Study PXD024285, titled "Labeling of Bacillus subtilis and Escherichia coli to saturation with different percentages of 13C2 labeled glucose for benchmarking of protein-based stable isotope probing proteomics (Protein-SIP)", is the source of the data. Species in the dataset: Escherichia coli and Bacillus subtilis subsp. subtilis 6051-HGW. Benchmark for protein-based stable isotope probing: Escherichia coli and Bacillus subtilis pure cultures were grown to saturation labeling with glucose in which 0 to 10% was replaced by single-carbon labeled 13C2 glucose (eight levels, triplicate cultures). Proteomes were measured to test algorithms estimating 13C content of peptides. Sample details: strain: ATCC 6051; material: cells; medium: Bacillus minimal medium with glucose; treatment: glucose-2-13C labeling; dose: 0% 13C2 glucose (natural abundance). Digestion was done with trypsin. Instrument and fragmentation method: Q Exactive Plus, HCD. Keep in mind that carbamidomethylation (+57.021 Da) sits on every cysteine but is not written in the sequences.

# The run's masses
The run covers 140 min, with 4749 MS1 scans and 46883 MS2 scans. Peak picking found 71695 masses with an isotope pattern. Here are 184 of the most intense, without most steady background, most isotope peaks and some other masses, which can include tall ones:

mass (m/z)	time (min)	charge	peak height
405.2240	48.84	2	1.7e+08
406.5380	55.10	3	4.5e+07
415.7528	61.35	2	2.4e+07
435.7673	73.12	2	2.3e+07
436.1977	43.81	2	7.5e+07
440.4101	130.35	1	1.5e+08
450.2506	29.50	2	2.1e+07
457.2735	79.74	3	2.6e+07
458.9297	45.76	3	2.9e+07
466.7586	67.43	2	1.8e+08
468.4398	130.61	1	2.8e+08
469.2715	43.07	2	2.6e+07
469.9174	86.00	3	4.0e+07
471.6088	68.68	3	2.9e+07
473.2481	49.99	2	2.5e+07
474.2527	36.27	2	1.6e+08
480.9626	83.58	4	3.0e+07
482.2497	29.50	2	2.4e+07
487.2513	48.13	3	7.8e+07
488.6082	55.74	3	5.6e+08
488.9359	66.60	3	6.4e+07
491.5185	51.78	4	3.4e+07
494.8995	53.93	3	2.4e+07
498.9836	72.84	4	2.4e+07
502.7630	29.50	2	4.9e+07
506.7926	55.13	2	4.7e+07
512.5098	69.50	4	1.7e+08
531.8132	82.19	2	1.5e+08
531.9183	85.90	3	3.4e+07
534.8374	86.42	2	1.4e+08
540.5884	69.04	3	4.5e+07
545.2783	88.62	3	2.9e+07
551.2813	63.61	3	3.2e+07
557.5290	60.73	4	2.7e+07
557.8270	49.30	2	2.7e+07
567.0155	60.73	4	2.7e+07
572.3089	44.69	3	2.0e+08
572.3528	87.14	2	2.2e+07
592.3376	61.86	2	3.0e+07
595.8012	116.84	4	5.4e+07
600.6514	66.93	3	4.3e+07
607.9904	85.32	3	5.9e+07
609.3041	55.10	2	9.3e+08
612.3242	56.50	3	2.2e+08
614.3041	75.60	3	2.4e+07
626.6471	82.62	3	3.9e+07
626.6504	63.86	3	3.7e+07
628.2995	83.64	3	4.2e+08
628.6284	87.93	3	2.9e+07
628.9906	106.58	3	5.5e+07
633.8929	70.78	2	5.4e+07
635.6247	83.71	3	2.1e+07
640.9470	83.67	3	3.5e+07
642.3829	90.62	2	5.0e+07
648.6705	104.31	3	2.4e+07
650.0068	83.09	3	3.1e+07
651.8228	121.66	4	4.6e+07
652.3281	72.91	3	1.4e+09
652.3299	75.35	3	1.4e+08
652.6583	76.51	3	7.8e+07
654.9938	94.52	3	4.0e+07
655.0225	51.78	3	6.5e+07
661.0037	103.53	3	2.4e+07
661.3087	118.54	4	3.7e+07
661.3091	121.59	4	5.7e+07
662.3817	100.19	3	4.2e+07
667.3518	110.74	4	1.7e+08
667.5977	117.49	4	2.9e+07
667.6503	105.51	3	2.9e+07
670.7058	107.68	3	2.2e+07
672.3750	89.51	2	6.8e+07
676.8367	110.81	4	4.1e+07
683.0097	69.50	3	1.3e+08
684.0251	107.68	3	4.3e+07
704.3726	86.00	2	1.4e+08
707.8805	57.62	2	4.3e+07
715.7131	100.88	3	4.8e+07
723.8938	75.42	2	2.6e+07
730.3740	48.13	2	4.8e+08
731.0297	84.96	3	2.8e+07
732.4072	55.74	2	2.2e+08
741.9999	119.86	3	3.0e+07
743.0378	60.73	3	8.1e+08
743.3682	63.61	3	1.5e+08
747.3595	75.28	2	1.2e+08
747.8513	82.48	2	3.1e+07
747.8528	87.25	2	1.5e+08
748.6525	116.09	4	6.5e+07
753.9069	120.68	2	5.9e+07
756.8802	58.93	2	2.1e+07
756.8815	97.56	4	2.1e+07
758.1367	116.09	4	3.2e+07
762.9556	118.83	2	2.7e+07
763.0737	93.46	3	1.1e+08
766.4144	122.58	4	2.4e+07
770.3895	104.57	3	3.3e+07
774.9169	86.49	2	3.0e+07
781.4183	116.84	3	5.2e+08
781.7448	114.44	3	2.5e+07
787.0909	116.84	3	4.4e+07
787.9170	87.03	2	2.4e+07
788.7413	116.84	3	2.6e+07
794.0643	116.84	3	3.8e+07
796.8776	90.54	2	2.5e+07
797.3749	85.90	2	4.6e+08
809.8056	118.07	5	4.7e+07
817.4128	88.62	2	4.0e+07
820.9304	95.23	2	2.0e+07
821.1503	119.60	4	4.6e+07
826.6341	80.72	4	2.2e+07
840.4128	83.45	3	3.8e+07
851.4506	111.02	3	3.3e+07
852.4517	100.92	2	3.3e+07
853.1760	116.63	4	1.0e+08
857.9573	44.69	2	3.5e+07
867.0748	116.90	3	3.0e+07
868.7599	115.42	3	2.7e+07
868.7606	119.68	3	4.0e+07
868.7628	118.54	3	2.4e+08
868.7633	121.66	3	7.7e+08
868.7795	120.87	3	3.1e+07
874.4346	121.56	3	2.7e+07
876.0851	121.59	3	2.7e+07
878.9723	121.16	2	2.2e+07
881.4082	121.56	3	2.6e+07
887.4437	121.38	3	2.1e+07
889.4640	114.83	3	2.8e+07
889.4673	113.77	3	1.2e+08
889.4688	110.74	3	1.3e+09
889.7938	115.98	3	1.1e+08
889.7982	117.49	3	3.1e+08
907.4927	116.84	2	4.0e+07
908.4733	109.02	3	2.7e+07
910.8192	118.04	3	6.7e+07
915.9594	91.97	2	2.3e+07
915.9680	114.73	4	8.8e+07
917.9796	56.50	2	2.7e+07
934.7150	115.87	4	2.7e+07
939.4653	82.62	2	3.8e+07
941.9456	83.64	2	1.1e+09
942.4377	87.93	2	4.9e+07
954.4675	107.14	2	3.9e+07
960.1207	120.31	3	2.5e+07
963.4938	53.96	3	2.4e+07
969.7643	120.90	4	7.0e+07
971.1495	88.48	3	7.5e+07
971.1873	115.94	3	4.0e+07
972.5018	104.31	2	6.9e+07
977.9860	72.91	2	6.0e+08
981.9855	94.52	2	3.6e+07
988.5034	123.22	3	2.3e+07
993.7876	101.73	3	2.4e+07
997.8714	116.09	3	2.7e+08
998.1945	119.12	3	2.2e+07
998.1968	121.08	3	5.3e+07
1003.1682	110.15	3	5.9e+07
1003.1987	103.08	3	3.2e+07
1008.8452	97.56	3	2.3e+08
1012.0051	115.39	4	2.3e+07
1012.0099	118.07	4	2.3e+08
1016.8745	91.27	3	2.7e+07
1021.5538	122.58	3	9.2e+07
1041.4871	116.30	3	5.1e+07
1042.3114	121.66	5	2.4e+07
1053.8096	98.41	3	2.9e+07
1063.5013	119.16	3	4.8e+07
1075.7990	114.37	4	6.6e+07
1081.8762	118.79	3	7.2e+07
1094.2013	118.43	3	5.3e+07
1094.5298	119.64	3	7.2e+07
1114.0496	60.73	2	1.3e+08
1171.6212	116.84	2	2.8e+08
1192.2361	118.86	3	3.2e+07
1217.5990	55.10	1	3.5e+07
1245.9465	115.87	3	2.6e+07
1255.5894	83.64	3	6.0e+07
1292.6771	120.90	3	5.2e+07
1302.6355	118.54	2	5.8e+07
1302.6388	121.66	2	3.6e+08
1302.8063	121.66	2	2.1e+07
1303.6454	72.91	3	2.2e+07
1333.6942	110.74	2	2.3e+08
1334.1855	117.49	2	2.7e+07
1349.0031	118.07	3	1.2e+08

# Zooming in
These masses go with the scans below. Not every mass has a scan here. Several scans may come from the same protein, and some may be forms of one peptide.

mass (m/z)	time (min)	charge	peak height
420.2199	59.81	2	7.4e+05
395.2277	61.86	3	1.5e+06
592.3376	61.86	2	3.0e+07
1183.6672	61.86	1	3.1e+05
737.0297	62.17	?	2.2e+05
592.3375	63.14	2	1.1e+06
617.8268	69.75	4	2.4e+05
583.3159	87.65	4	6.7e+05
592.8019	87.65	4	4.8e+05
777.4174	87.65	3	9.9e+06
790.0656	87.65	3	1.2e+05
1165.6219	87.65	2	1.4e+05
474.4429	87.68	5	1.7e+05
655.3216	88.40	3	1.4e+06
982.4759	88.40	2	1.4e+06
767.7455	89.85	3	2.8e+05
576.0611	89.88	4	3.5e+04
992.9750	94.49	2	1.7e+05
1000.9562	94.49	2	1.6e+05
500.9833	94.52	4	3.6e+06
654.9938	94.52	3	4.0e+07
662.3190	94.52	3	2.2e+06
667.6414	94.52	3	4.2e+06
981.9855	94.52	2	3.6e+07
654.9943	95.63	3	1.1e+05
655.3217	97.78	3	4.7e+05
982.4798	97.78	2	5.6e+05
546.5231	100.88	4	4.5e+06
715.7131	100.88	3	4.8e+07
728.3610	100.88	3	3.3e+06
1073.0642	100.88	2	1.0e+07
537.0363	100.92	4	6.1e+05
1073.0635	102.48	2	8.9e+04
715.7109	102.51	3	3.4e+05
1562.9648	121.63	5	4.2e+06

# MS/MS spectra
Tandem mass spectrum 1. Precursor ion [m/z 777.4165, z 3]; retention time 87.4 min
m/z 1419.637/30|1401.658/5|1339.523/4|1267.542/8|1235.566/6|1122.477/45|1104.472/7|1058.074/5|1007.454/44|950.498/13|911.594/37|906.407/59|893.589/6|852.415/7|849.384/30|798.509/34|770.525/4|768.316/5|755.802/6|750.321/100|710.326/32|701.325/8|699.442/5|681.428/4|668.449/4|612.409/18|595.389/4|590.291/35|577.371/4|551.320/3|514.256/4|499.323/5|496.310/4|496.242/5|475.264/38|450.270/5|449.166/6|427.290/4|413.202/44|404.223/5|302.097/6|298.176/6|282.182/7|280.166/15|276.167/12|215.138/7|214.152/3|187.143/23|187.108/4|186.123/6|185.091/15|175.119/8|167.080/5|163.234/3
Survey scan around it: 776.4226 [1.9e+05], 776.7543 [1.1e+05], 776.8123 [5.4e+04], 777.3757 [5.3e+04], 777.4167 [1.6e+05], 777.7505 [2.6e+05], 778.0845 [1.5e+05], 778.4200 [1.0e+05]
Marked peaks: {"175.119": "y1", "276.167": "y2", "404.223": "y3", "475.264": "y4", "590.291": "y5", "750.321": "y6", "849.384": "y7", "906.407": "y8", "1007.454": "y9", "1122.477": "y10", "1235.566": "y11", "1419.637": "y13", "710.326": "y13++", "186.123": "b2", "499.323": "b5", "612.409": "b6", "699.442": "b7", "798.509": "b8", "911.594": "b9", "1104.472": "y10-H2O", "1401.658": "y13-H2O", "701.325": "y13-H2O++", "595.389": "b6-NH3", "681.428": "b7-H2O", "893.589": "b9-H2O", "496.310": "b10-NH3++", "167.080": "PS-H2O internal", "185.091": "PS internal", "187.108": "SV internal", "187.143": "TI-CO internal", "215.138": "TI internal", "280.166": "IPS-H2O internal", "298.176": "IPS internal", "413.202": "PSID internal", "427.290": "VTII internal"}
Possible identities:
- GKVTIISVIPSIDTGVCDAQTR - confident

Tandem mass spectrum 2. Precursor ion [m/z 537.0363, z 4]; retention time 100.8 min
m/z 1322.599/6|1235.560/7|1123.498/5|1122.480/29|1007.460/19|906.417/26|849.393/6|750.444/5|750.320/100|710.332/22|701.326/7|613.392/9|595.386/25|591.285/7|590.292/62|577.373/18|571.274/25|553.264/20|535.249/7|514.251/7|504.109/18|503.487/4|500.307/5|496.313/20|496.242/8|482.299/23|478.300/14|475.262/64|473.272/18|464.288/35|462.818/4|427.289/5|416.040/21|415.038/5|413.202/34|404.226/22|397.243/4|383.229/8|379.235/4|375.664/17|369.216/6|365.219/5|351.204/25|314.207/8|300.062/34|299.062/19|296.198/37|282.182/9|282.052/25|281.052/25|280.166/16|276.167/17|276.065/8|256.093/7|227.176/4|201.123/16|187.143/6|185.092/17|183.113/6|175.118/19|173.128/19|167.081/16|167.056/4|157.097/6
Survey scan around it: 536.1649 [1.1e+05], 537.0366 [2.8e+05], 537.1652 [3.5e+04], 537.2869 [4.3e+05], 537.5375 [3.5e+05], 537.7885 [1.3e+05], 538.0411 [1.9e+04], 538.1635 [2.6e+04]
Against scan 1, the neutral mass is about 185.11 Da lighter. The peaks in common include scan 1's y5, y6, y7, y8, y9, y10, y11 and y13++. Shifted by that mass: that scan's b5 to 314.207 (b3 here), b6 to 427.289 (b4 here), b8 to 613.392 (b6 here).
Marked peaks: {"175.118": "y1", "276.167": "y2", "404.226": "y3", "475.262": "y4", "590.292": "y5", "750.320": "y6", "375.664": "y6++", "849.393": "y7", "906.417": "y8", "1007.460": "y9", "1122.480": "y10", "1235.560": "y11", "1322.599": "y12", "710.332": "y13++", "201.123": "b2", "314.207": "b3", "427.289": "b4", "613.392": "b6", "701.326": "y13-H2O++", "183.113": "b2-H2O", "296.198": "b3-H2O", "496.313": "b5-H2O", "595.386": "b6-H2O", "173.128": "a2", "157.097": "GV internal", "167.081": "PS-H2O internal", "185.092": "PS internal", "227.176": "II internal", "276.065": "CD internal", "397.243": "SVIP internal", "413.202": "PSID internal", "514.251": "PSIDT internal", "571.274": "PSIDTG internal"}
Possible identities:
- VTIISVIPSIDTGVCDAQTR - confident

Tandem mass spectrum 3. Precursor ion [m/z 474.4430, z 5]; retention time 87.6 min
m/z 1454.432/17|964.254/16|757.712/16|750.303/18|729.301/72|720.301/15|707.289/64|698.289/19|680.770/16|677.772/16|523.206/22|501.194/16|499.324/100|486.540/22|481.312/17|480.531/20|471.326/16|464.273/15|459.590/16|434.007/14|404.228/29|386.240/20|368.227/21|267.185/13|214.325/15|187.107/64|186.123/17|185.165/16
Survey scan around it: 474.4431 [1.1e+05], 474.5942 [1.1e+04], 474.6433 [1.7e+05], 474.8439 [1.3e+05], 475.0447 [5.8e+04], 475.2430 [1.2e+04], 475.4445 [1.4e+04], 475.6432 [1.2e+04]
Marked peaks: {"404.228": "y3", "523.206": "y9++", "680.770": "y12++", "729.301": "y13++", "186.123": "b2", "386.240": "b4", "499.324": "b5", "720.301": "y13-H2O++", "267.185": "b3-H2O", "368.227": "b4-H2O", "481.312": "b5-H2O", "471.326": "a5", "187.107": "SV internal"}
Possible identities:
- GKVTIISVIPSIDTGVCDAQTR + a calcium ion in place of two protons (+37.947 Da) (site open) - tentative

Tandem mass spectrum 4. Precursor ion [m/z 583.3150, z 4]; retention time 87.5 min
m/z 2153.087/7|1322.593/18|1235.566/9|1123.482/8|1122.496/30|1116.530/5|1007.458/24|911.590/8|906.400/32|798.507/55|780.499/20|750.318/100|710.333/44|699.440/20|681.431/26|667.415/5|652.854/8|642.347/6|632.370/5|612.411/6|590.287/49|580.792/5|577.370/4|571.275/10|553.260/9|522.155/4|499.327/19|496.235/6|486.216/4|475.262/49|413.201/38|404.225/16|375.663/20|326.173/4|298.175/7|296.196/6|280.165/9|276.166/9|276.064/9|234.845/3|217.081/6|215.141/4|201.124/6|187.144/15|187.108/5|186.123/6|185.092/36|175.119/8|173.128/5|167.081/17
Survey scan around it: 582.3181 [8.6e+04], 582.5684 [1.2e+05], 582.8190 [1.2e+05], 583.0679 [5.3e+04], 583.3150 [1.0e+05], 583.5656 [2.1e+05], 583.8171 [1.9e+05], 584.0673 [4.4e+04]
Same neutral mass as scan 1, in a different charge state and at about the same time. Recurring here: scan 1's y3, y4, y5, y6, y8, y9, y11 and y13++.
Marked peaks: {"175.119": "y1", "276.166": "y2", "404.225": "y3", "475.262": "y4", "590.287": "y5", "750.318": "y6", "375.663": "y6++", "906.400": "y8", "1007.458": "y9", "1235.566": "y11", "1322.593": "y12", "710.333": "y13++", "186.123": "b2", "499.327": "b5", "612.411": "b6", "699.440": "b7", "798.507": "b8", "911.590": "b9", "681.431": "b7-H2O", "780.499": "b8-H2O", "167.081": "PS-H2O internal", "173.128": "VT-CO internal", "185.092": "PS internal", "187.108": "SV internal", "201.124": "VT internal", "217.081": "DT internal", "276.064": "CD internal", "280.165": "IPS-H2O internal", "298.175": "IPS internal", "413.201": "PSID internal", "571.275": "PSIDTG internal"}
Possible identities:
- GKVTIISVIPSIDTGVCDAQTR - confident

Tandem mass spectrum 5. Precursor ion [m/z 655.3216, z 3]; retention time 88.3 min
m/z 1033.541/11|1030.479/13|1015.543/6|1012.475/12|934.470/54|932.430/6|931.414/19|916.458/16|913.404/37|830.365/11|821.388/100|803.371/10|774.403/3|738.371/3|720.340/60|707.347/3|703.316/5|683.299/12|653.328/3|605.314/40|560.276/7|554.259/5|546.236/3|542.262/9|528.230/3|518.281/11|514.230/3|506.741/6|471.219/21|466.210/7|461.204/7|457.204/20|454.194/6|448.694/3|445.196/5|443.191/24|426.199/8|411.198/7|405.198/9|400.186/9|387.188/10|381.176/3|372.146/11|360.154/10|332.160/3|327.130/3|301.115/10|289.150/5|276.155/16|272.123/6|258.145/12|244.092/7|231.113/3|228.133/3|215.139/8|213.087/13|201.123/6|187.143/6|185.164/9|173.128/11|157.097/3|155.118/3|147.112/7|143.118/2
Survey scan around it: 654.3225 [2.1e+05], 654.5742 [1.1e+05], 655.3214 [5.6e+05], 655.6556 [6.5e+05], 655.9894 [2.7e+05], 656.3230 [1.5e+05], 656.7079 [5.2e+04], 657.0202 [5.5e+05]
Marked peaks: {"147.112": "y1", "276.155": "y2", "405.198": "y3", "518.281": "y4", "605.314": "y5", "720.340": "y6", "821.388": "y7", "411.198": "y7++", "934.470": "y8", "1033.541": "y9", "157.097": "b2", "272.123": "b3", "400.186": "b4", "471.219": "b5", "683.299": "b7", "830.365": "b8", "931.414": "b9", "1030.479": "b10", "258.145": "y2-H2O", "387.188": "y3-H2O", "703.316": "y6-NH3", "803.371": "y7-H2O", "916.458": "y8-H2O", "738.371": "y13-H2O++", "454.194": "b5-NH3", "913.404": "b9-H2O", "1012.475": "b10-H2O", "173.128": "TV-CO internal", "187.143": "LT-CO internal", "201.123": "TV internal", "213.087": "PD internal", "215.139": "LT internal", "244.092": "DQ internal", "301.115": "GDQ internal", "360.154": "PDF internal", "445.196": "N(+0.98)SLE internal", "461.204": "PDFT internal"}
Possible identities:
- VGDQAPDFTVLTN(+0.98)SLEEK - confident

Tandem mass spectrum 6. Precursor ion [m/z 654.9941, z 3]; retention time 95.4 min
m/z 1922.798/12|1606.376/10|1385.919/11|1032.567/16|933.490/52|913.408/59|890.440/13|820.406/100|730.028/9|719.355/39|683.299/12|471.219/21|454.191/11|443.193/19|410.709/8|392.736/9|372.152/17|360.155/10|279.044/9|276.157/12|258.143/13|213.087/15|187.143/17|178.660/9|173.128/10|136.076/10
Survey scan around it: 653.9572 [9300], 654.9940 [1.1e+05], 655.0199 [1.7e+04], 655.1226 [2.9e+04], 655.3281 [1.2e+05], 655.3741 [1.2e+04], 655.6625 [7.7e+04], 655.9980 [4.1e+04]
Compared with scan 5, the neutral mass is about 0.98 Da lighter. Shared peaks include that scan's b5, b7 and y2. Shifted by that mass, divided by the ion's charge: that scan's y6 to 719.355, y7 to 820.406, y7++ to 410.709, y8 to 933.490, y9 to 1032.567.
Marked peaks: {"276.157": "y2", "719.355": "y6", "820.406": "y7", "410.709": "y7++", "933.490": "y8", "1032.567": "y9", "471.219": "b5", "683.299": "b7", "258.143": "y2-H2O", "454.191": "b5-NH3", "913.408": "b9-H2O", "213.087": "PD internal", "360.155": "PDF internal", "372.152": "GDQA internal"}
Possible identities:
- VGDQAPDFTVLTNSLEEK - fairly confident

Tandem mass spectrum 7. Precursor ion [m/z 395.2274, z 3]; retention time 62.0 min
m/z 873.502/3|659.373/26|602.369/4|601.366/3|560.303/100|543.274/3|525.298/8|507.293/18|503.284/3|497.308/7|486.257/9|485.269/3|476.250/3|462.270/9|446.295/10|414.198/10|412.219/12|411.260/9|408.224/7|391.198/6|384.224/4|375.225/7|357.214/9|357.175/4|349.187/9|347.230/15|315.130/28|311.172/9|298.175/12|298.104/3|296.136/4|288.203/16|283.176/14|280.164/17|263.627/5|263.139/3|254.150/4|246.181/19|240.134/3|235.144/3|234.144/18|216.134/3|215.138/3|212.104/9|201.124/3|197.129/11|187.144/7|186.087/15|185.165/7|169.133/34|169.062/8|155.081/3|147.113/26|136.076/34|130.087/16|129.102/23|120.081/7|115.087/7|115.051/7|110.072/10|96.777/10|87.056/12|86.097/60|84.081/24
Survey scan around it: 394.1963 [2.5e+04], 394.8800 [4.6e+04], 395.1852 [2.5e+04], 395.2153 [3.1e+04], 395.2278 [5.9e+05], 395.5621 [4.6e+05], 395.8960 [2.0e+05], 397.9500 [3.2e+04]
Marked peaks: {"147.113": "y1", "246.181": "y2", "375.225": "y3", "503.284": "y4", "560.303": "y5", "659.373": "y6", "873.502": "y8", "115.051": "b2", "212.104": "b3", "311.172": "b4", "412.219": "b5", "525.298": "b6", "129.102": "y1-H2O", "130.087": "y1-NH3", "357.214": "y3-H2O", "485.269": "y4-H2O", "486.257": "y4-NH3", "543.274": "y5-NH3", "507.293": "b6-H2O", "87.056": "a2", "283.176": "a4", "384.224": "a5", "497.308": "a6", "155.081": "GP internal", "169.133": "PV-CO internal", "186.087": "GQ internal", "187.144": "TL-CO internal", "197.129": "PV internal", "201.124": "VT internal", "215.138": "TL internal", "254.150": "GPV internal", "280.164": "PVT-H2O internal", "298.175": "PVT internal", "315.130": "GQE internal", "357.175": "QEV internal", "411.260": "PVTL internal", "414.198": "VGQE internal", "84.081": "immonium K-NH3", "86.097": "immonium L/I"}
Possible identities:
- GGPVTLVGQEVK - confident

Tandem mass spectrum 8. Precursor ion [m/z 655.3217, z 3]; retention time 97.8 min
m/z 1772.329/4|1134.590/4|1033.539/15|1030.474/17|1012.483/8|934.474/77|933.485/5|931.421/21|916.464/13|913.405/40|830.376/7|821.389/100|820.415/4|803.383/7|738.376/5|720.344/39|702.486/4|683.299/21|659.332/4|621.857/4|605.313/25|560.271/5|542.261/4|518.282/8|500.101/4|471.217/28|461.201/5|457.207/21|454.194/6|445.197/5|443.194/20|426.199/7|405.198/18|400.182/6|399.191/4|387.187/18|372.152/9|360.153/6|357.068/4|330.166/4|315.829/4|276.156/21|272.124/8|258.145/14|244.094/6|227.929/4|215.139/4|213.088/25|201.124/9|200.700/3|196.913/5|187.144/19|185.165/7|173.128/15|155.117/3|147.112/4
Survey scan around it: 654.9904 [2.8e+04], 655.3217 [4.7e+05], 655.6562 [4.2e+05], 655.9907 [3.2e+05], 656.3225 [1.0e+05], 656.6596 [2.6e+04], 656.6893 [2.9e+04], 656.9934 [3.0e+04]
The same precursor as scan 5, but 9 min later. The peaks in common include scan 5's y2, y3, y4, y5, y6, y7, y8 and y9.
Marked peaks: {"147.112": "y1", "276.156": "y2", "405.198": "y3", "518.282": "y4", "605.313": "y5", "720.344": "y6", "821.389": "y7", "934.474": "y8", "1033.539": "y9", "1134.590": "y10", "272.124": "b3", "400.182": "b4", "471.217": "b5", "683.299": "b7", "830.376": "b8", "931.421": "b9", "1030.474": "b10", "258.145": "y2-H2O", "387.187": "y3-H2O", "803.383": "y7-H2O", "916.464": "y8-H2O", "454.194": "b5-NH3", "913.405": "b9-H2O", "1012.483": "b10-H2O", "173.128": "TV-CO internal", "187.144": "LT-CO internal", "201.124": "TV internal", "213.088": "PD internal", "215.139": "LT internal", "244.094": "DQ internal", "330.166": "LTN(+0.98) internal", "360.153": "PDF internal", "372.152": "GDQA internal", "461.201": "PDFT internal", "560.271": "PDFTV internal"}
Possible identities:
- VGDQAPDFTVLTN(+0.98)SLEEK - confident

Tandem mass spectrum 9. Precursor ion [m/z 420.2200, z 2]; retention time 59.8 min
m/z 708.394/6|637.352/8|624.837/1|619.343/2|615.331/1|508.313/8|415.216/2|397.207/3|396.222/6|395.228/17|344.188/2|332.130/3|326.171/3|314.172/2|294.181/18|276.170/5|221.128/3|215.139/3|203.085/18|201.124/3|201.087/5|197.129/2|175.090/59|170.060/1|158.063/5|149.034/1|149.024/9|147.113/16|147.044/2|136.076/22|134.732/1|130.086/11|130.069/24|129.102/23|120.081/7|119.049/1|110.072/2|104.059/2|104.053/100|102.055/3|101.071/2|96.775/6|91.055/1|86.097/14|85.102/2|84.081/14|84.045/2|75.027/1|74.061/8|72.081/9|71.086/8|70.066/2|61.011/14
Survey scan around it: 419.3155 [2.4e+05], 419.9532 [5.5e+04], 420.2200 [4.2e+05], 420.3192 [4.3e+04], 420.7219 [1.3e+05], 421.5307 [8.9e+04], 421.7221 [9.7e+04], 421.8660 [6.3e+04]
Marked peaks: {"147.113": "y1", "294.181": "y2", "395.228": "y3", "508.313": "y4", "637.352": "y5", "708.394": "y6", "203.085": "b2", "332.130": "b3", "129.102": "y1-H2O", "130.086": "y1-NH3", "276.170": "y2-H2O", "619.343": "y5-H2O", "175.090": "a2", "197.129": "IT-H2O internal", "201.087": "AE internal", "215.139": "IT internal", "314.172": "AEI internal", "415.216": "AEIT internal", "74.061": "immonium T", "84.045": "immonium E-H2O", "84.081": "immonium K-NH3", "86.097": "immonium L/I", "102.055": "immonium E", "104.053": "immonium M", "120.081": "immonium F"}
Possible identities:
- MAEITFK - confident

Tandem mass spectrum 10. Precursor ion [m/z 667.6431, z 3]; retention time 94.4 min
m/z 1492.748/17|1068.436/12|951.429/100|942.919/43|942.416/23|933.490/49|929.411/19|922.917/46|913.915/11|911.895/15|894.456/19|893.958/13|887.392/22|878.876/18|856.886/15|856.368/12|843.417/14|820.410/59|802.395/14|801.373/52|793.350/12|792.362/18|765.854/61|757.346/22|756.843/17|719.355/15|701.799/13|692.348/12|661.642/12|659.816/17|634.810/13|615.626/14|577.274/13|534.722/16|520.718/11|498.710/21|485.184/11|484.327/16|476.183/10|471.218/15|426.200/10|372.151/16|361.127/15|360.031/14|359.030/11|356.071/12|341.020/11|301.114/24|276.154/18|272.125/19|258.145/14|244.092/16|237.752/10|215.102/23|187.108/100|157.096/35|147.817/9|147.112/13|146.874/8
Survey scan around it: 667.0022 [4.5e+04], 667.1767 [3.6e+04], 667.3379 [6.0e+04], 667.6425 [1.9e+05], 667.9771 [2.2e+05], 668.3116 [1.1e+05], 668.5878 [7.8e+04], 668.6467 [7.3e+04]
Relative to scan 6, this peptide measures about 37.95 Da heavier. Shared peaks include that scan's b5, y2, y6, y7 and y8.
Marked peaks: {"147.112": "y1", "276.154": "y2", "719.355": "y6", "820.410": "y7", "933.490": "y8", "765.854": "y13++", "801.373": "y14++", "577.274": "y15+++", "922.917": "y16++", "951.429": "y17++", "157.096": "b2", "272.125": "b3", "471.218": "b5", "1068.436": "b10", "258.145": "y2-H2O", "802.395": "y7-H2O", "756.843": "y13-H2O++", "757.346": "y13-NH3++", "792.362": "y14-H2O++", "856.886": "y15-NH3++", "913.915": "y16-H2O++", "942.416": "y17-H2O++", "942.919": "y17-NH3++", "661.642": "precursor-H2O+++", "244.092": "DQ internal", "301.114": "GDQ internal", "372.151": "GDQA internal"}
Possible identities:
- VGDQAPDFTVLTNSLEEK plus a calcium ion in place of two protons (+37.947 Da), site not determined - fairly confident

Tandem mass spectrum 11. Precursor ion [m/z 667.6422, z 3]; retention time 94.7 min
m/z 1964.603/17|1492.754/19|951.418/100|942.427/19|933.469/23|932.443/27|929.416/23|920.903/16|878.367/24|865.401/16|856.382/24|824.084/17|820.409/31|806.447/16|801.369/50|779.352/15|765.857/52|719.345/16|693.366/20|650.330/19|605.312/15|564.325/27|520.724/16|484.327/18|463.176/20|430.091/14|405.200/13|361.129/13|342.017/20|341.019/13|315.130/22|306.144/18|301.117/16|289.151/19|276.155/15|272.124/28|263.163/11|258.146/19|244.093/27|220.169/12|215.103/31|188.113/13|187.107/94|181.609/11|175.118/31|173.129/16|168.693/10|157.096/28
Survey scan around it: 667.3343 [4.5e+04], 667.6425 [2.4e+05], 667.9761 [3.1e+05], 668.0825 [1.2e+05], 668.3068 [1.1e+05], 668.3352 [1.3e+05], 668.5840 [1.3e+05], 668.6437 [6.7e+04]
Same precursor as scan 10 and at about the same time. The peaks in common include scan 10's b2, b3, y2, y6, y7, y13++, y14++ and y17++.
Marked peaks: {"276.155": "y2", "405.200": "y3", "605.312": "y5", "719.345": "y6", "820.409": "y7", "765.857": "y13++", "801.369": "y14++", "865.401": "y15++", "951.418": "y17++", "157.096": "b2", "272.124": "b3", "258.146": "y2-H2O", "856.382": "y15-H2O++", "942.427": "y17-H2O++", "315.130": "DQA internal"}
Possible identities:
- VGDQAPDFTVLTNSLEEK and a calcium ion in place of two protons (+37.947 Da), position not fixed by the fragments - fairly confident

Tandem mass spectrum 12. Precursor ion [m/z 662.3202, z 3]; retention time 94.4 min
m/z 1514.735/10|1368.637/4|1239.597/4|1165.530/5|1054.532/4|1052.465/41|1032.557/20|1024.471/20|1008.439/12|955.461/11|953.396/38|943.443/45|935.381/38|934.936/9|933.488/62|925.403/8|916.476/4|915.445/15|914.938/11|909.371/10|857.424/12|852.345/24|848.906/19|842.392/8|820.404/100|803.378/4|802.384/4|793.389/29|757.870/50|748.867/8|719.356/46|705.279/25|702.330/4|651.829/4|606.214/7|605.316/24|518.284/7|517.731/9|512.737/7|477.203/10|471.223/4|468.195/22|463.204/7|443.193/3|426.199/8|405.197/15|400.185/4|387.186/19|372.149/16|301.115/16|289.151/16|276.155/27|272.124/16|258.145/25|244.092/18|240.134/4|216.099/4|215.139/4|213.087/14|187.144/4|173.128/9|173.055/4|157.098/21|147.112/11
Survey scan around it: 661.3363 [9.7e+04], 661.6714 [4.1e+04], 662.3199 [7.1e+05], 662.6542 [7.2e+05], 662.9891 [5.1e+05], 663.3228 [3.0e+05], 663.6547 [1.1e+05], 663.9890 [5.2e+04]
Compared with scan 6, this peptide measures about 21.98 Da heavier. Recurring here: scan 6's b5, y2, y6, y7, y8 and y9. Shifted by that mass: that scan's b7 to 705.279.
Marked peaks: {"147.112": "y1", "276.155": "y2", "405.197": "y3", "518.284": "y4", "605.316": "y5", "719.356": "y6", "820.404": "y7", "933.488": "y8", "1032.557": "y9", "1514.735": "y13", "757.870": "y13++", "793.389": "y14++", "857.424": "y15++", "914.938": "y16++", "943.443": "y17++", "157.098": "b2", "272.124": "b3", "400.185": "b4", "471.223": "b5", "705.279": "b7", "852.345": "b8", "953.396": "b9", "1052.465": "b10", "258.145": "y2-H2O", "387.186": "y3-H2O", "702.330": "y6-NH3", "803.378": "y7-NH3", "748.867": "y13-H2O++", "848.906": "y15-NH3++", "934.936": "y17-NH3++", "935.381": "b9-H2O", "925.403": "a9", "1024.471": "a10", "173.055": "GD internal", "187.144": "LT-CO internal", "215.139": "LT internal", "216.099": "TN internal", "244.092": "DQ internal", "301.115": "GDQ internal", "372.149": "GDQA internal", "915.445": "y16++ iso1"}
Possible identities:
- VGDQAPDFTVLTNSLEEK with a sodium ion in place of a proton (+21.982 Da); the site is not settled - fairly confident

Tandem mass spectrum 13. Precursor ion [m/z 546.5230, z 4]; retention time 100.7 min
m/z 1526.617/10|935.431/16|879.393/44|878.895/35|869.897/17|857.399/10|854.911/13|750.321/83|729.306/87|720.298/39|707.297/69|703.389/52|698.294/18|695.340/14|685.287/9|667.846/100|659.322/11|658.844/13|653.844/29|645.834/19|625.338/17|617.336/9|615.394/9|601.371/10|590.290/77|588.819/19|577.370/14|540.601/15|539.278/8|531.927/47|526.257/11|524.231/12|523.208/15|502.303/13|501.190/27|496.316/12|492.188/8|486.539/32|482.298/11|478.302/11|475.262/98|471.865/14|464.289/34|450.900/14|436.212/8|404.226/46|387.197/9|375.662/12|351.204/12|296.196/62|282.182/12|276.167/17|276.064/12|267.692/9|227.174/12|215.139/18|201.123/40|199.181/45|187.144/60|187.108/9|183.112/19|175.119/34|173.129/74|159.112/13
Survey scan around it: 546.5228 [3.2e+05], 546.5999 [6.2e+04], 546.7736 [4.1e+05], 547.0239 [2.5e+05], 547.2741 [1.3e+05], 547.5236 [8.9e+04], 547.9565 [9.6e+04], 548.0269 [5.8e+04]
Compared with scan 2, this peptide measures about 37.95 Da heavier. The peaks in common include scan 2's b2, y1, y2, y3, y4, y5, y6 and y6++. Moved by the same mass, divided by the ion's charge: that scan's y13++ to 729.306.
Marked peaks: {"175.119": "y1", "276.167": "y2", "404.226": "y3", "475.262": "y4", "590.290": "y5", "750.321": "y6", "375.662": "y6++", "729.306": "y13++", "878.895": "y16++", "935.431": "y17++", "201.123": "b2", "387.197": "y3-NH3", "720.298": "y13-H2O++", "869.897": "y16-H2O++", "183.112": "b2-H2O", "296.196": "b3-H2O", "496.316": "b5-H2O", "173.129": "a2", "159.112": "SV-CO internal", "187.108": "SV internal", "187.144": "TI-CO internal", "199.181": "II-CO internal", "215.139": "TI internal", "227.174": "II internal", "276.064": "CD internal", "879.393": "y16++ iso1"}
Possible identities:
- VTIISVIPSIDTGVCDAQTR plus a calcium ion in place of two protons (+37.947 Da), site not determined - fairly confident

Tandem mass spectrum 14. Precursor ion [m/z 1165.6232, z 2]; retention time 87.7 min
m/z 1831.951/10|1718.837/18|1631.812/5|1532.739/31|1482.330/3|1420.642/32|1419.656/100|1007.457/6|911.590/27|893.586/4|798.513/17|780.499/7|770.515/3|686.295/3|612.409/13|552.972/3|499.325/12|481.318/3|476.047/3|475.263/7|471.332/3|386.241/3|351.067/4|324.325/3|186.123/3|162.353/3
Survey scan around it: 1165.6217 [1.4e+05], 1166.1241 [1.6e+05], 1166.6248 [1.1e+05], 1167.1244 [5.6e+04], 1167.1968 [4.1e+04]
The same neutral mass as scan 4, at another charge and at about the same time. The peaks in common include that scan's b2, b5, b6, b8, b9, y4 and y9.
Marked peaks: {"475.263": "y4", "1007.457": "y9", "1419.656": "y13", "1532.739": "y14", "1631.812": "y15", "1718.837": "y16", "186.123": "b2", "386.241": "b4", "499.325": "b5", "612.409": "b6", "798.513": "b8", "911.590": "b9", "481.318": "b5-H2O", "780.499": "b8-H2O", "893.586": "b9-H2O", "471.332": "a5", "770.515": "a8"}
Possible identities:
- GKVTIISVIPSIDTGVCDAQTR - fairly confident

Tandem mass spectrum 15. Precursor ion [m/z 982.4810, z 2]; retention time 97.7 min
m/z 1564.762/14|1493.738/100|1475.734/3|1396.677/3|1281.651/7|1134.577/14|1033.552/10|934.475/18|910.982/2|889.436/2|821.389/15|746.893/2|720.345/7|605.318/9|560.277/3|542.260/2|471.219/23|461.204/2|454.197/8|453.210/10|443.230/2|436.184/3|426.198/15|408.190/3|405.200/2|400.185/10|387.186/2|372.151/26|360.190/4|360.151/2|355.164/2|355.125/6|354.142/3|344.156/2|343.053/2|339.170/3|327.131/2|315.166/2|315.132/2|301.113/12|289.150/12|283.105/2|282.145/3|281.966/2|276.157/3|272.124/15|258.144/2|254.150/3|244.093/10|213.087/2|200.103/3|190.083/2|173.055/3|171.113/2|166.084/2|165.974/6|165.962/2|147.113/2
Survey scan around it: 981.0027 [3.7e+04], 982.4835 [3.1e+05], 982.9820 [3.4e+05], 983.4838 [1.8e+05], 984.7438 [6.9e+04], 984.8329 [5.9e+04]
The same neutral mass as scan 8, at another charge and at about the same time. Shared peaks include that scan's y2, y3, y5, y6, y7, y8, y9 and y10.
Marked peaks: {"147.113": "y1", "276.157": "y2", "405.200": "y3", "605.318": "y5", "720.345": "y6", "821.389": "y7", "934.475": "y8", "1033.552": "y9", "1134.577": "y10", "1281.651": "y11", "1396.677": "y12", "1493.738": "y13", "1564.762": "y14", "272.124": "b3", "400.185": "b4", "471.219": "b5", "258.144": "y2-H2O", "387.186": "y3-H2O", "1475.734": "y13-H2O", "453.210": "b5-H2O", "454.197": "b5-NH3", "173.055": "GD internal", "200.103": "QA internal", "213.087": "PD internal", "244.093": "DQ internal", "301.113": "GDQ internal", "315.132": "DQA internal", "372.151": "GDQA internal", "461.204": "PDFT internal"}
Possible identities:
- VGDQAPDFTVLTN(+0.98)SLEEK - confident

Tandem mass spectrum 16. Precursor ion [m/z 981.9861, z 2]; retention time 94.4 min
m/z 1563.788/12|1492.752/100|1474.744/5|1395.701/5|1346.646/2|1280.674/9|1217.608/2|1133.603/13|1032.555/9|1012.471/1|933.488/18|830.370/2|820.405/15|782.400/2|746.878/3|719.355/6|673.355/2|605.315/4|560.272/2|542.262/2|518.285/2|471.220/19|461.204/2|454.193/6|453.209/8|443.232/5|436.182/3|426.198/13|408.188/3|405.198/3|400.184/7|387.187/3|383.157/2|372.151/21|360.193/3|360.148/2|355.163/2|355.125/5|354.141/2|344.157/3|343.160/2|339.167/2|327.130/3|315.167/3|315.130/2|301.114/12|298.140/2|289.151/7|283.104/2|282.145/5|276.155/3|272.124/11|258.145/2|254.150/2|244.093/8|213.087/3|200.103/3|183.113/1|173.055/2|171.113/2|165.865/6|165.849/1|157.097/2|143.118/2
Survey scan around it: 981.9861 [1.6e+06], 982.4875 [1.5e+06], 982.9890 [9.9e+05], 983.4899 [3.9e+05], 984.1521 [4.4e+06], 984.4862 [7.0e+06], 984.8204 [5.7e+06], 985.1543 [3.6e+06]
Same neutral mass as scan 6, in a different charge state. The peaks in common include scan 6's b5, y2, y6, y7, y8 and y9.
Marked peaks: {"276.155": "y2", "405.198": "y3", "518.285": "y4", "605.315": "y5", "719.355": "y6", "820.405": "y7", "933.488": "y8", "1032.555": "y9", "1133.603": "y10", "1280.674": "y11", "1395.701": "y12", "1492.752": "y13", "746.878": "y13++", "1563.788": "y14", "782.400": "y14++", "157.097": "b2", "272.124": "b3", "400.184": "b4", "471.220": "b5", "830.370": "b8", "258.145": "y2-H2O", "387.187": "y3-H2O", "1474.744": "y13-H2O", "383.157": "b4-NH3", "453.209": "b5-H2O", "454.193": "b5-NH3", "1012.471": "b10-H2O", "173.055": "GD internal", "200.103": "QA internal", "213.087": "PD internal", "244.093": "DQ internal", "301.114": "GDQ internal", "315.130": "DQA internal", "315.167": "NSL internal", "372.151": "GDQA internal", "461.204": "PDFT internal", "560.272": "PDFTV internal", "673.355": "PDFTVL internal"}
Possible identities:
- VGDQAPDFTVLTNSLEEK - confident

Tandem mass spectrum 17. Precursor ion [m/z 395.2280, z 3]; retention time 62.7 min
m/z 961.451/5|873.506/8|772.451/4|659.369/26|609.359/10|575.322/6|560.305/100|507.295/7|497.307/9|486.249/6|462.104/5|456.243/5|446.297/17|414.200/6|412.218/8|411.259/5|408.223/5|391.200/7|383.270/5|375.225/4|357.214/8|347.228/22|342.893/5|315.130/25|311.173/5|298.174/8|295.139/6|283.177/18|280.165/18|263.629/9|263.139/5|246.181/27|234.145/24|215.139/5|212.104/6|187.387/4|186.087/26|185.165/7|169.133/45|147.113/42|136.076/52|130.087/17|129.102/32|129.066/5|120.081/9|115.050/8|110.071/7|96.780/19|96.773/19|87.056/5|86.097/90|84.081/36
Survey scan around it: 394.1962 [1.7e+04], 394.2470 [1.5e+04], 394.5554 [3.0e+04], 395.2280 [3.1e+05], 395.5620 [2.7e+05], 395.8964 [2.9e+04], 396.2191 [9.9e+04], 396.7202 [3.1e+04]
The same precursor as scan 7. The peaks in common include that scan's b4, b5, y1, y2, y3, y5, y6 and y8.
Marked peaks: {"147.113": "y1", "246.181": "y2", "375.225": "y3", "560.305": "y5", "659.369": "y6", "772.451": "y7", "873.506": "y8", "115.050": "b2", "212.104": "b3", "311.173": "b4", "412.218": "b5", "129.102": "y1-H2O", "130.087": "y1-NH3", "357.214": "y3-H2O", "486.249": "y4-NH3", "507.295": "b6-H2O", "87.056": "a2", "283.177": "a4", "186.087": "GQ internal", "215.139": "TL internal", "280.165": "PVT-H2O internal", "298.174": "PVT internal", "315.130": "GQE internal", "411.259": "PVTL internal", "414.200": "VGQE internal", "84.081": "immonium K-NH3", "86.097": "immonium L/I"}
Possible identities:
- GGPVTLVGQEVK - confident

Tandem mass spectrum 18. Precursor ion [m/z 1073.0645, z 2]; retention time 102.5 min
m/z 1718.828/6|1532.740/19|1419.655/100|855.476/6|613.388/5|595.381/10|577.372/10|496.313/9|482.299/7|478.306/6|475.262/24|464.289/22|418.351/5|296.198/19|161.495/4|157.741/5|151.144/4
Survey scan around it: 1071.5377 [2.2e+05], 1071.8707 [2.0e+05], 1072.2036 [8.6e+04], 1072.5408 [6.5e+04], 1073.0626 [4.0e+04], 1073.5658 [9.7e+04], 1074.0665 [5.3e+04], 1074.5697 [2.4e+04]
Compared with scan 1, this peptide measures about 185.11 Da lighter. Recurring here: that scan's y4 and y13. Shifted by that mass: that scan's b8 to 613.388 (b6 here).
Marked peaks: {"475.262": "y4", "1419.655": "y13", "1532.740": "y14", "1718.828": "y16", "613.388": "b6", "296.198": "b3-H2O", "496.313": "b5-H2O", "595.381": "b6-H2O"}
Possible identities:
- VTIISVIPSIDTGVCDAQTR - tentative

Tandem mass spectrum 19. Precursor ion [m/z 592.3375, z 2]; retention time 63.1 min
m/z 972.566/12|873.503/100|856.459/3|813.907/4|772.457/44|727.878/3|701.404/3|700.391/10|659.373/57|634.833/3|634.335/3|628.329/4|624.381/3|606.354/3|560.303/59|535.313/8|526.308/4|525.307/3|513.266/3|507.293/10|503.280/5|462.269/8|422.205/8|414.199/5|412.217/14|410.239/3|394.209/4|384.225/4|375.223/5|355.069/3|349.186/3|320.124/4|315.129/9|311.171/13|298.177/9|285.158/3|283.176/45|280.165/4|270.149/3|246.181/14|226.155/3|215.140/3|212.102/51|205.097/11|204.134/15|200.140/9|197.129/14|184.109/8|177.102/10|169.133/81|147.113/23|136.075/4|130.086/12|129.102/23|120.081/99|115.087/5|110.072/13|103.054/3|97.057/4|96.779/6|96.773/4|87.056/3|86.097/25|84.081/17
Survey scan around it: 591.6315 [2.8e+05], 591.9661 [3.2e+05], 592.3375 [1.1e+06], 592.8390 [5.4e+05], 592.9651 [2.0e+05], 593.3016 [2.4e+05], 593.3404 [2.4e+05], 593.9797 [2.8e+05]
The same neutral mass as scan 7, in a different charge state. Shared peaks include that scan's b6, y1, y2, y3, y4, y5, y6 and y8.
Marked peaks: {"147.113": "y1", "246.181": "y2", "375.223": "y3", "503.280": "y4", "560.303": "y5", "659.373": "y6", "772.457": "y7", "873.503": "y8", "972.566": "y9", "535.313": "y10++", "212.102": "b3", "311.171": "b4", "412.217": "b5", "525.307": "b6", "129.102": "y1-H2O", "130.086": "y1-NH3", "526.308": "y10-H2O++", "394.209": "b5-H2O", "507.293": "b6-H2O", "606.354": "b7-H2O", "87.056": "a2", "184.109": "a3", "283.176": "a4", "384.225": "a5", "169.133": "PV-CO internal", "197.129": "PV internal", "215.140": "TL internal", "280.165": "PVT-H2O internal", "285.158": "VGQ internal", "298.177": "PVT internal", "315.129": "GQE internal", "414.199": "VGQE internal", "84.081": "immonium K-NH3", "86.097": "immonium L/I"}
Possible identities:
- GGPVTLVGQEVK - confident

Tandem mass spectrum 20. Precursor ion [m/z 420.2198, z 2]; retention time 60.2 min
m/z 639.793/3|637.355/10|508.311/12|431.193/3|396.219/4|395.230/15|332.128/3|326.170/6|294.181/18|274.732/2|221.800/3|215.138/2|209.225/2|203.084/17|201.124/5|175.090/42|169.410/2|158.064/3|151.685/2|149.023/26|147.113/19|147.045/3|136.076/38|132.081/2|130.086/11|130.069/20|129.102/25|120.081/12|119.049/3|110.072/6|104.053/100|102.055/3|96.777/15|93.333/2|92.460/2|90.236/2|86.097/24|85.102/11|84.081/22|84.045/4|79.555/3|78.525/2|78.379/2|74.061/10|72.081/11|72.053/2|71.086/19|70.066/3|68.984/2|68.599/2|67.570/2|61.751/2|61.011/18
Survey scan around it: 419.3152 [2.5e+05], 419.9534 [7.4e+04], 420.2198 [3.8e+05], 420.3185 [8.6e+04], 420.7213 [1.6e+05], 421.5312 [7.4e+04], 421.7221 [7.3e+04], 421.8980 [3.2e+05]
Same precursor as scan 9 and at about the same time. The peaks in common include that scan's b2, b3, y1, y2, y3, y4 and y5.
Marked peaks: {"147.113": "y1", "294.181": "y2", "395.230": "y3", "508.311": "y4", "637.355": "y5", "203.084": "b2", "332.128": "b3", "129.102": "y1-H2O", "130.086": "y1-NH3", "175.090": "a2", "215.138": "IT internal", "74.061": "immonium T", "84.045": "immonium E-H2O", "84.081": "immonium K-NH3", "86.097": "immonium L/I", "102.055": "immonium E", "104.053": "immonium M", "120.081": "immonium F"}
Possible identities:
- MAEITFK - fairly confident

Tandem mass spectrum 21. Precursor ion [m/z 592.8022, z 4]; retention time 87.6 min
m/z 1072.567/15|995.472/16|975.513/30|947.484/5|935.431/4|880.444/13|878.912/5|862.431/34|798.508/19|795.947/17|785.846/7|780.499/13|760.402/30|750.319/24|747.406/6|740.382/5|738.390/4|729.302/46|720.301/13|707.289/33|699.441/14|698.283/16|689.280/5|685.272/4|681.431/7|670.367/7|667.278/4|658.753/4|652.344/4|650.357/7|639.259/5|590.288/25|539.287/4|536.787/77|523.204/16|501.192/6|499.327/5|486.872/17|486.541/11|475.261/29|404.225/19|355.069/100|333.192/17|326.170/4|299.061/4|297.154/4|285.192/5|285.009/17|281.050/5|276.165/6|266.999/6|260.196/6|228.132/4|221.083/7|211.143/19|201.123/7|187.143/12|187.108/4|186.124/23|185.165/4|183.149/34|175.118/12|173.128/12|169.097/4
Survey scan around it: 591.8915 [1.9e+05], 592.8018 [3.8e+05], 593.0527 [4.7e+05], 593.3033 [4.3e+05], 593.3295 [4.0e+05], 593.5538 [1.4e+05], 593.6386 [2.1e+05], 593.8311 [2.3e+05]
Compared with scan 14, this peptide measures about 37.95 Da heavier. Shared peaks include that scan's b2, b5, b8 and y4.
Marked peaks: {"175.118": "y1", "276.165": "y2", "404.225": "y3", "475.261": "y4", "590.288": "y5", "750.319": "y6", "729.302": "y13++", "785.846": "y14++", "935.431": "y17++", "186.124": "b2", "285.192": "b3", "499.327": "b5", "699.441": "b7", "798.508": "b8", "760.402": "b15++", "720.301": "y13-H2O++", "169.097": "b2-NH3", "681.431": "b7-H2O", "780.499": "b8-H2O"}
Possible identities:
- GKVTIISVIPSIDTGVCDAQTR plus a calcium ion in place of two protons (+37.947 Da), site not determined - fairly confident

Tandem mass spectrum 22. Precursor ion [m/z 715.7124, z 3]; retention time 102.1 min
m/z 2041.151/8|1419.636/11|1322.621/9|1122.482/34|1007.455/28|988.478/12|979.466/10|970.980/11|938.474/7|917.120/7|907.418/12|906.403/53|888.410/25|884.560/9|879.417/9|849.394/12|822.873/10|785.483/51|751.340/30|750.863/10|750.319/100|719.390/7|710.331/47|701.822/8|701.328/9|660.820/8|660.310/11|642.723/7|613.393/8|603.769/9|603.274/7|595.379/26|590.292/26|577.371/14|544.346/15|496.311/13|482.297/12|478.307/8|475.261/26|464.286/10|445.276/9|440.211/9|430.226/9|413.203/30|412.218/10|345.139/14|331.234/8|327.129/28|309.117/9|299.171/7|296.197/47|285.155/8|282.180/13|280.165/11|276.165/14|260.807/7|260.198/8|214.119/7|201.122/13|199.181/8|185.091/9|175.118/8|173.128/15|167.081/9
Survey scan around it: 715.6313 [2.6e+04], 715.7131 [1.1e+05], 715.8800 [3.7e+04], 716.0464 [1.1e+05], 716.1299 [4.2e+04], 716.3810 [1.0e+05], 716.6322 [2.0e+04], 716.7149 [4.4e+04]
Same neutral mass as scan 2, in a different charge state. Shared peaks include that scan's y5, y6, y7, y8, y9, y10, y12 and y13++.
Marked peaks: {"175.118": "y1", "276.165": "y2", "475.261": "y4", "590.292": "y5", "750.319": "y6", "849.394": "y7", "906.403": "y8", "1007.455": "y9", "1122.482": "y10", "1322.621": "y12", "1419.636": "y13", "710.331": "y13++", "201.122": "b2", "613.393": "b6", "888.410": "y8-H2O", "701.328": "y13-H2O++", "701.822": "y13-NH3++", "296.197": "b3-H2O", "496.311": "b5-H2O", "595.379": "b6-H2O", "173.128": "a2", "167.081": "PS-H2O internal", "185.091": "PS internal", "413.203": "PSID internal"}
Possible identities:
- VTIISVIPSIDTGVCDAQTR - confident
Likely also present: ETNIPVFHDDQHGTAIVTVAGLVNALK [z=4] - y2 260.198, y3 331.234, b3 345.139, y4 445.276, y5 544.346, y8 785.483, y9 884.560, b8 938.474

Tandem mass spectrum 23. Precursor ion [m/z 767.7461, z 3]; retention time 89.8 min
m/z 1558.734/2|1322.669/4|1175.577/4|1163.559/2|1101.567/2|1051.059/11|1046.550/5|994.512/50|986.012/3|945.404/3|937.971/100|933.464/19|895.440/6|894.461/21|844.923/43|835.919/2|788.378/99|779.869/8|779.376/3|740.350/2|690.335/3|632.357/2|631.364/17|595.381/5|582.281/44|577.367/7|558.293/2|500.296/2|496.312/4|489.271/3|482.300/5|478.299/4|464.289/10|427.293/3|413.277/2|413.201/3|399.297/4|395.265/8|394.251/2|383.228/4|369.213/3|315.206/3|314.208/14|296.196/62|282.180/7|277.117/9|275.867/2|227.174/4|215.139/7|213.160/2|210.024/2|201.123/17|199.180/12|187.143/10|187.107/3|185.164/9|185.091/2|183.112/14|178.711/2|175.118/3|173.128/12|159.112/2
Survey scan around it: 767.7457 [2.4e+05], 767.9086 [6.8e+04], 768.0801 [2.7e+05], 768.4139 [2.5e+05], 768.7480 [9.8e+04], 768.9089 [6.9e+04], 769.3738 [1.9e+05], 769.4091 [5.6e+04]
Compared with scan 2, this peptide measures about 156.10 Da heavier. Recurring here: that scan's b2, b3, b4 and y1. Shifted by that mass, divided by the ion's charge: scan 2's y4 to 631.364 (y5 here), y9 to 1163.559 (y10 here), y13++ to 788.378 (y14++ here).
Marked peaks: {"175.118": "y1", "631.364": "y5", "1163.559": "y10", "582.281": "y10++", "788.378": "y14++", "844.923": "y15++", "894.461": "y16++", "937.971": "y17++", "994.512": "y18++", "1051.059": "y19++", "1101.567": "y20++", "201.123": "b2", "314.208": "b3", "427.293": "b4", "1558.734": "y14-NH3", "779.376": "y14-H2O++", "779.869": "y14-NH3++", "835.919": "y15-H2O++", "986.012": "y18-NH3++", "183.112": "b2-H2O", "296.196": "b3-H2O", "496.312": "b5-H2O", "595.381": "b6-H2O", "173.128": "a2", "399.297": "a4", "159.112": "SV-CO internal", "185.091": "PS internal", "185.164": "VI-CO internal", "187.107": "SV internal", "187.143": "TI-CO internal", "199.180": "II-CO internal", "213.160": "VI internal", "215.139": "TI internal", "227.174": "II internal", "413.201": "PSID internal", "413.277": "IISV internal"}
Possible identities:
- VTIISVIPSIDTGVCDAQTRR - confident

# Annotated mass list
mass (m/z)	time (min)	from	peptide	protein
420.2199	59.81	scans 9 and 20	MAEITFK	tpx
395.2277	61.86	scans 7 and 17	GGPVTLVGQEVK	tpx
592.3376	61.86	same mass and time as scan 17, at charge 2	GGPVTLVGQEVK	tpx
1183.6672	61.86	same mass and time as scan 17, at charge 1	GGPVTLVGQEVK	tpx
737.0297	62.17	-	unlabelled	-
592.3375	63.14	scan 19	GGPVTLVGQEVK	tpx
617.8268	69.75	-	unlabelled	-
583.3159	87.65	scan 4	GKVTIISVIPSIDTGVCDAQTR	tpx
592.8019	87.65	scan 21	GKVTIISVIPSIDTGVCDAQTR + a calcium ion in place of two protons (+37.947 Da) (site open)	tpx
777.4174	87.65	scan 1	GKVTIISVIPSIDTGVCDAQTR	tpx
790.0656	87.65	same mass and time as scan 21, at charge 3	GKVTIISVIPSIDTGVCDAQTR plus a calcium ion in place of two protons (+37.947 Da), site not determined	tpx
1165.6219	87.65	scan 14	GKVTIISVIPSIDTGVCDAQTR	tpx
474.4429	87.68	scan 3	GKVTIISVIPSIDTGVCDAQTR, carrying a calcium ion in place of two protons (+37.947 Da) at an undetermined site (only a guess)	tpx, if the peptide is right
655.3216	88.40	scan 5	VGDQAPDFTVLTN(+0.98)SLEEK	tpx
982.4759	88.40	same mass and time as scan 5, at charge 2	VGDQAPDFTVLTN(+0.98)SLEEK	tpx
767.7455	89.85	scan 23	VTIISVIPSIDTGVCDAQTRR	tpx
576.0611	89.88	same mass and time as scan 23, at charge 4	VTIISVIPSIDTGVCDAQTRR	tpx
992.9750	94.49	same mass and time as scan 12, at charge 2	VGDQAPDFTVLTNSLEEK plus a sodium ion in place of a proton (+21.982 Da), site not determined	tpx
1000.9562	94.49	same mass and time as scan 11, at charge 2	VGDQAPDFTVLTNSLEEK plus a calcium ion in place of two protons (+37.947 Da), site not determined	tpx
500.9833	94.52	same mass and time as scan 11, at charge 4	VGDQAPDFTVLTNSLEEK with a calcium ion in place of two protons (+37.947 Da) (unlocalised)	tpx
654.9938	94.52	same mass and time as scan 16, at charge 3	VGDQAPDFTVLTNSLEEK	tpx
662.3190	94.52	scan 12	VGDQAPDFTVLTNSLEEK with a sodium ion in place of a proton (+21.982 Da); the site is not settled	tpx
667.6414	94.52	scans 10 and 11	VGDQAPDFTVLTNSLEEK plus a calcium ion in place of two protons (+37.947 Da), site not determined	tpx
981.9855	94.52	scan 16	VGDQAPDFTVLTNSLEEK	tpx
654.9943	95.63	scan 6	VGDQAPDFTVLTNSLEEK	tpx
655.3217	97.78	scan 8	VGDQAPDFTVLTN(+0.98)SLEEK	tpx
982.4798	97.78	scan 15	VGDQAPDFTVLTN(+0.98)SLEEK	tpx
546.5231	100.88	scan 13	VTIISVIPSIDTGVCDAQTR plus a calcium ion in place of two protons (+37.947 Da), site not determined	tpx
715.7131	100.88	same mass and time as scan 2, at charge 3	VTIISVIPSIDTGVCDAQTR	tpx
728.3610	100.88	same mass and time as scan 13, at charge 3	VTIISVIPSIDTGVCDAQTR with a calcium ion in place of two protons (+37.947 Da); the site is not settled	tpx
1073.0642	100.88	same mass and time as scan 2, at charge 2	VTIISVIPSIDTGVCDAQTR	tpx
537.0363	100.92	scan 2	VTIISVIPSIDTGVCDAQTR	tpx
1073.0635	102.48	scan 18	VTIISVIPSIDTGVCDAQTR (uncertain)	tpx, if the peptide is right
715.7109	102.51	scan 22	VTIISVIPSIDTGVCDAQTR	tpx
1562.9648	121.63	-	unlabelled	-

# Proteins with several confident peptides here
- Scans 1, 2, 4, 5, 6, 7, 8, 9, 10, 11, 12, 13, 14, 15, 16, 17, 19, 20, 21, 22 and 23: 6 peptides of Thiol peroxidase (tpx, P80864). These scans cover residues 1-37 and 44-66 of its 167 residues. Scans 3 and 18 may belong here too.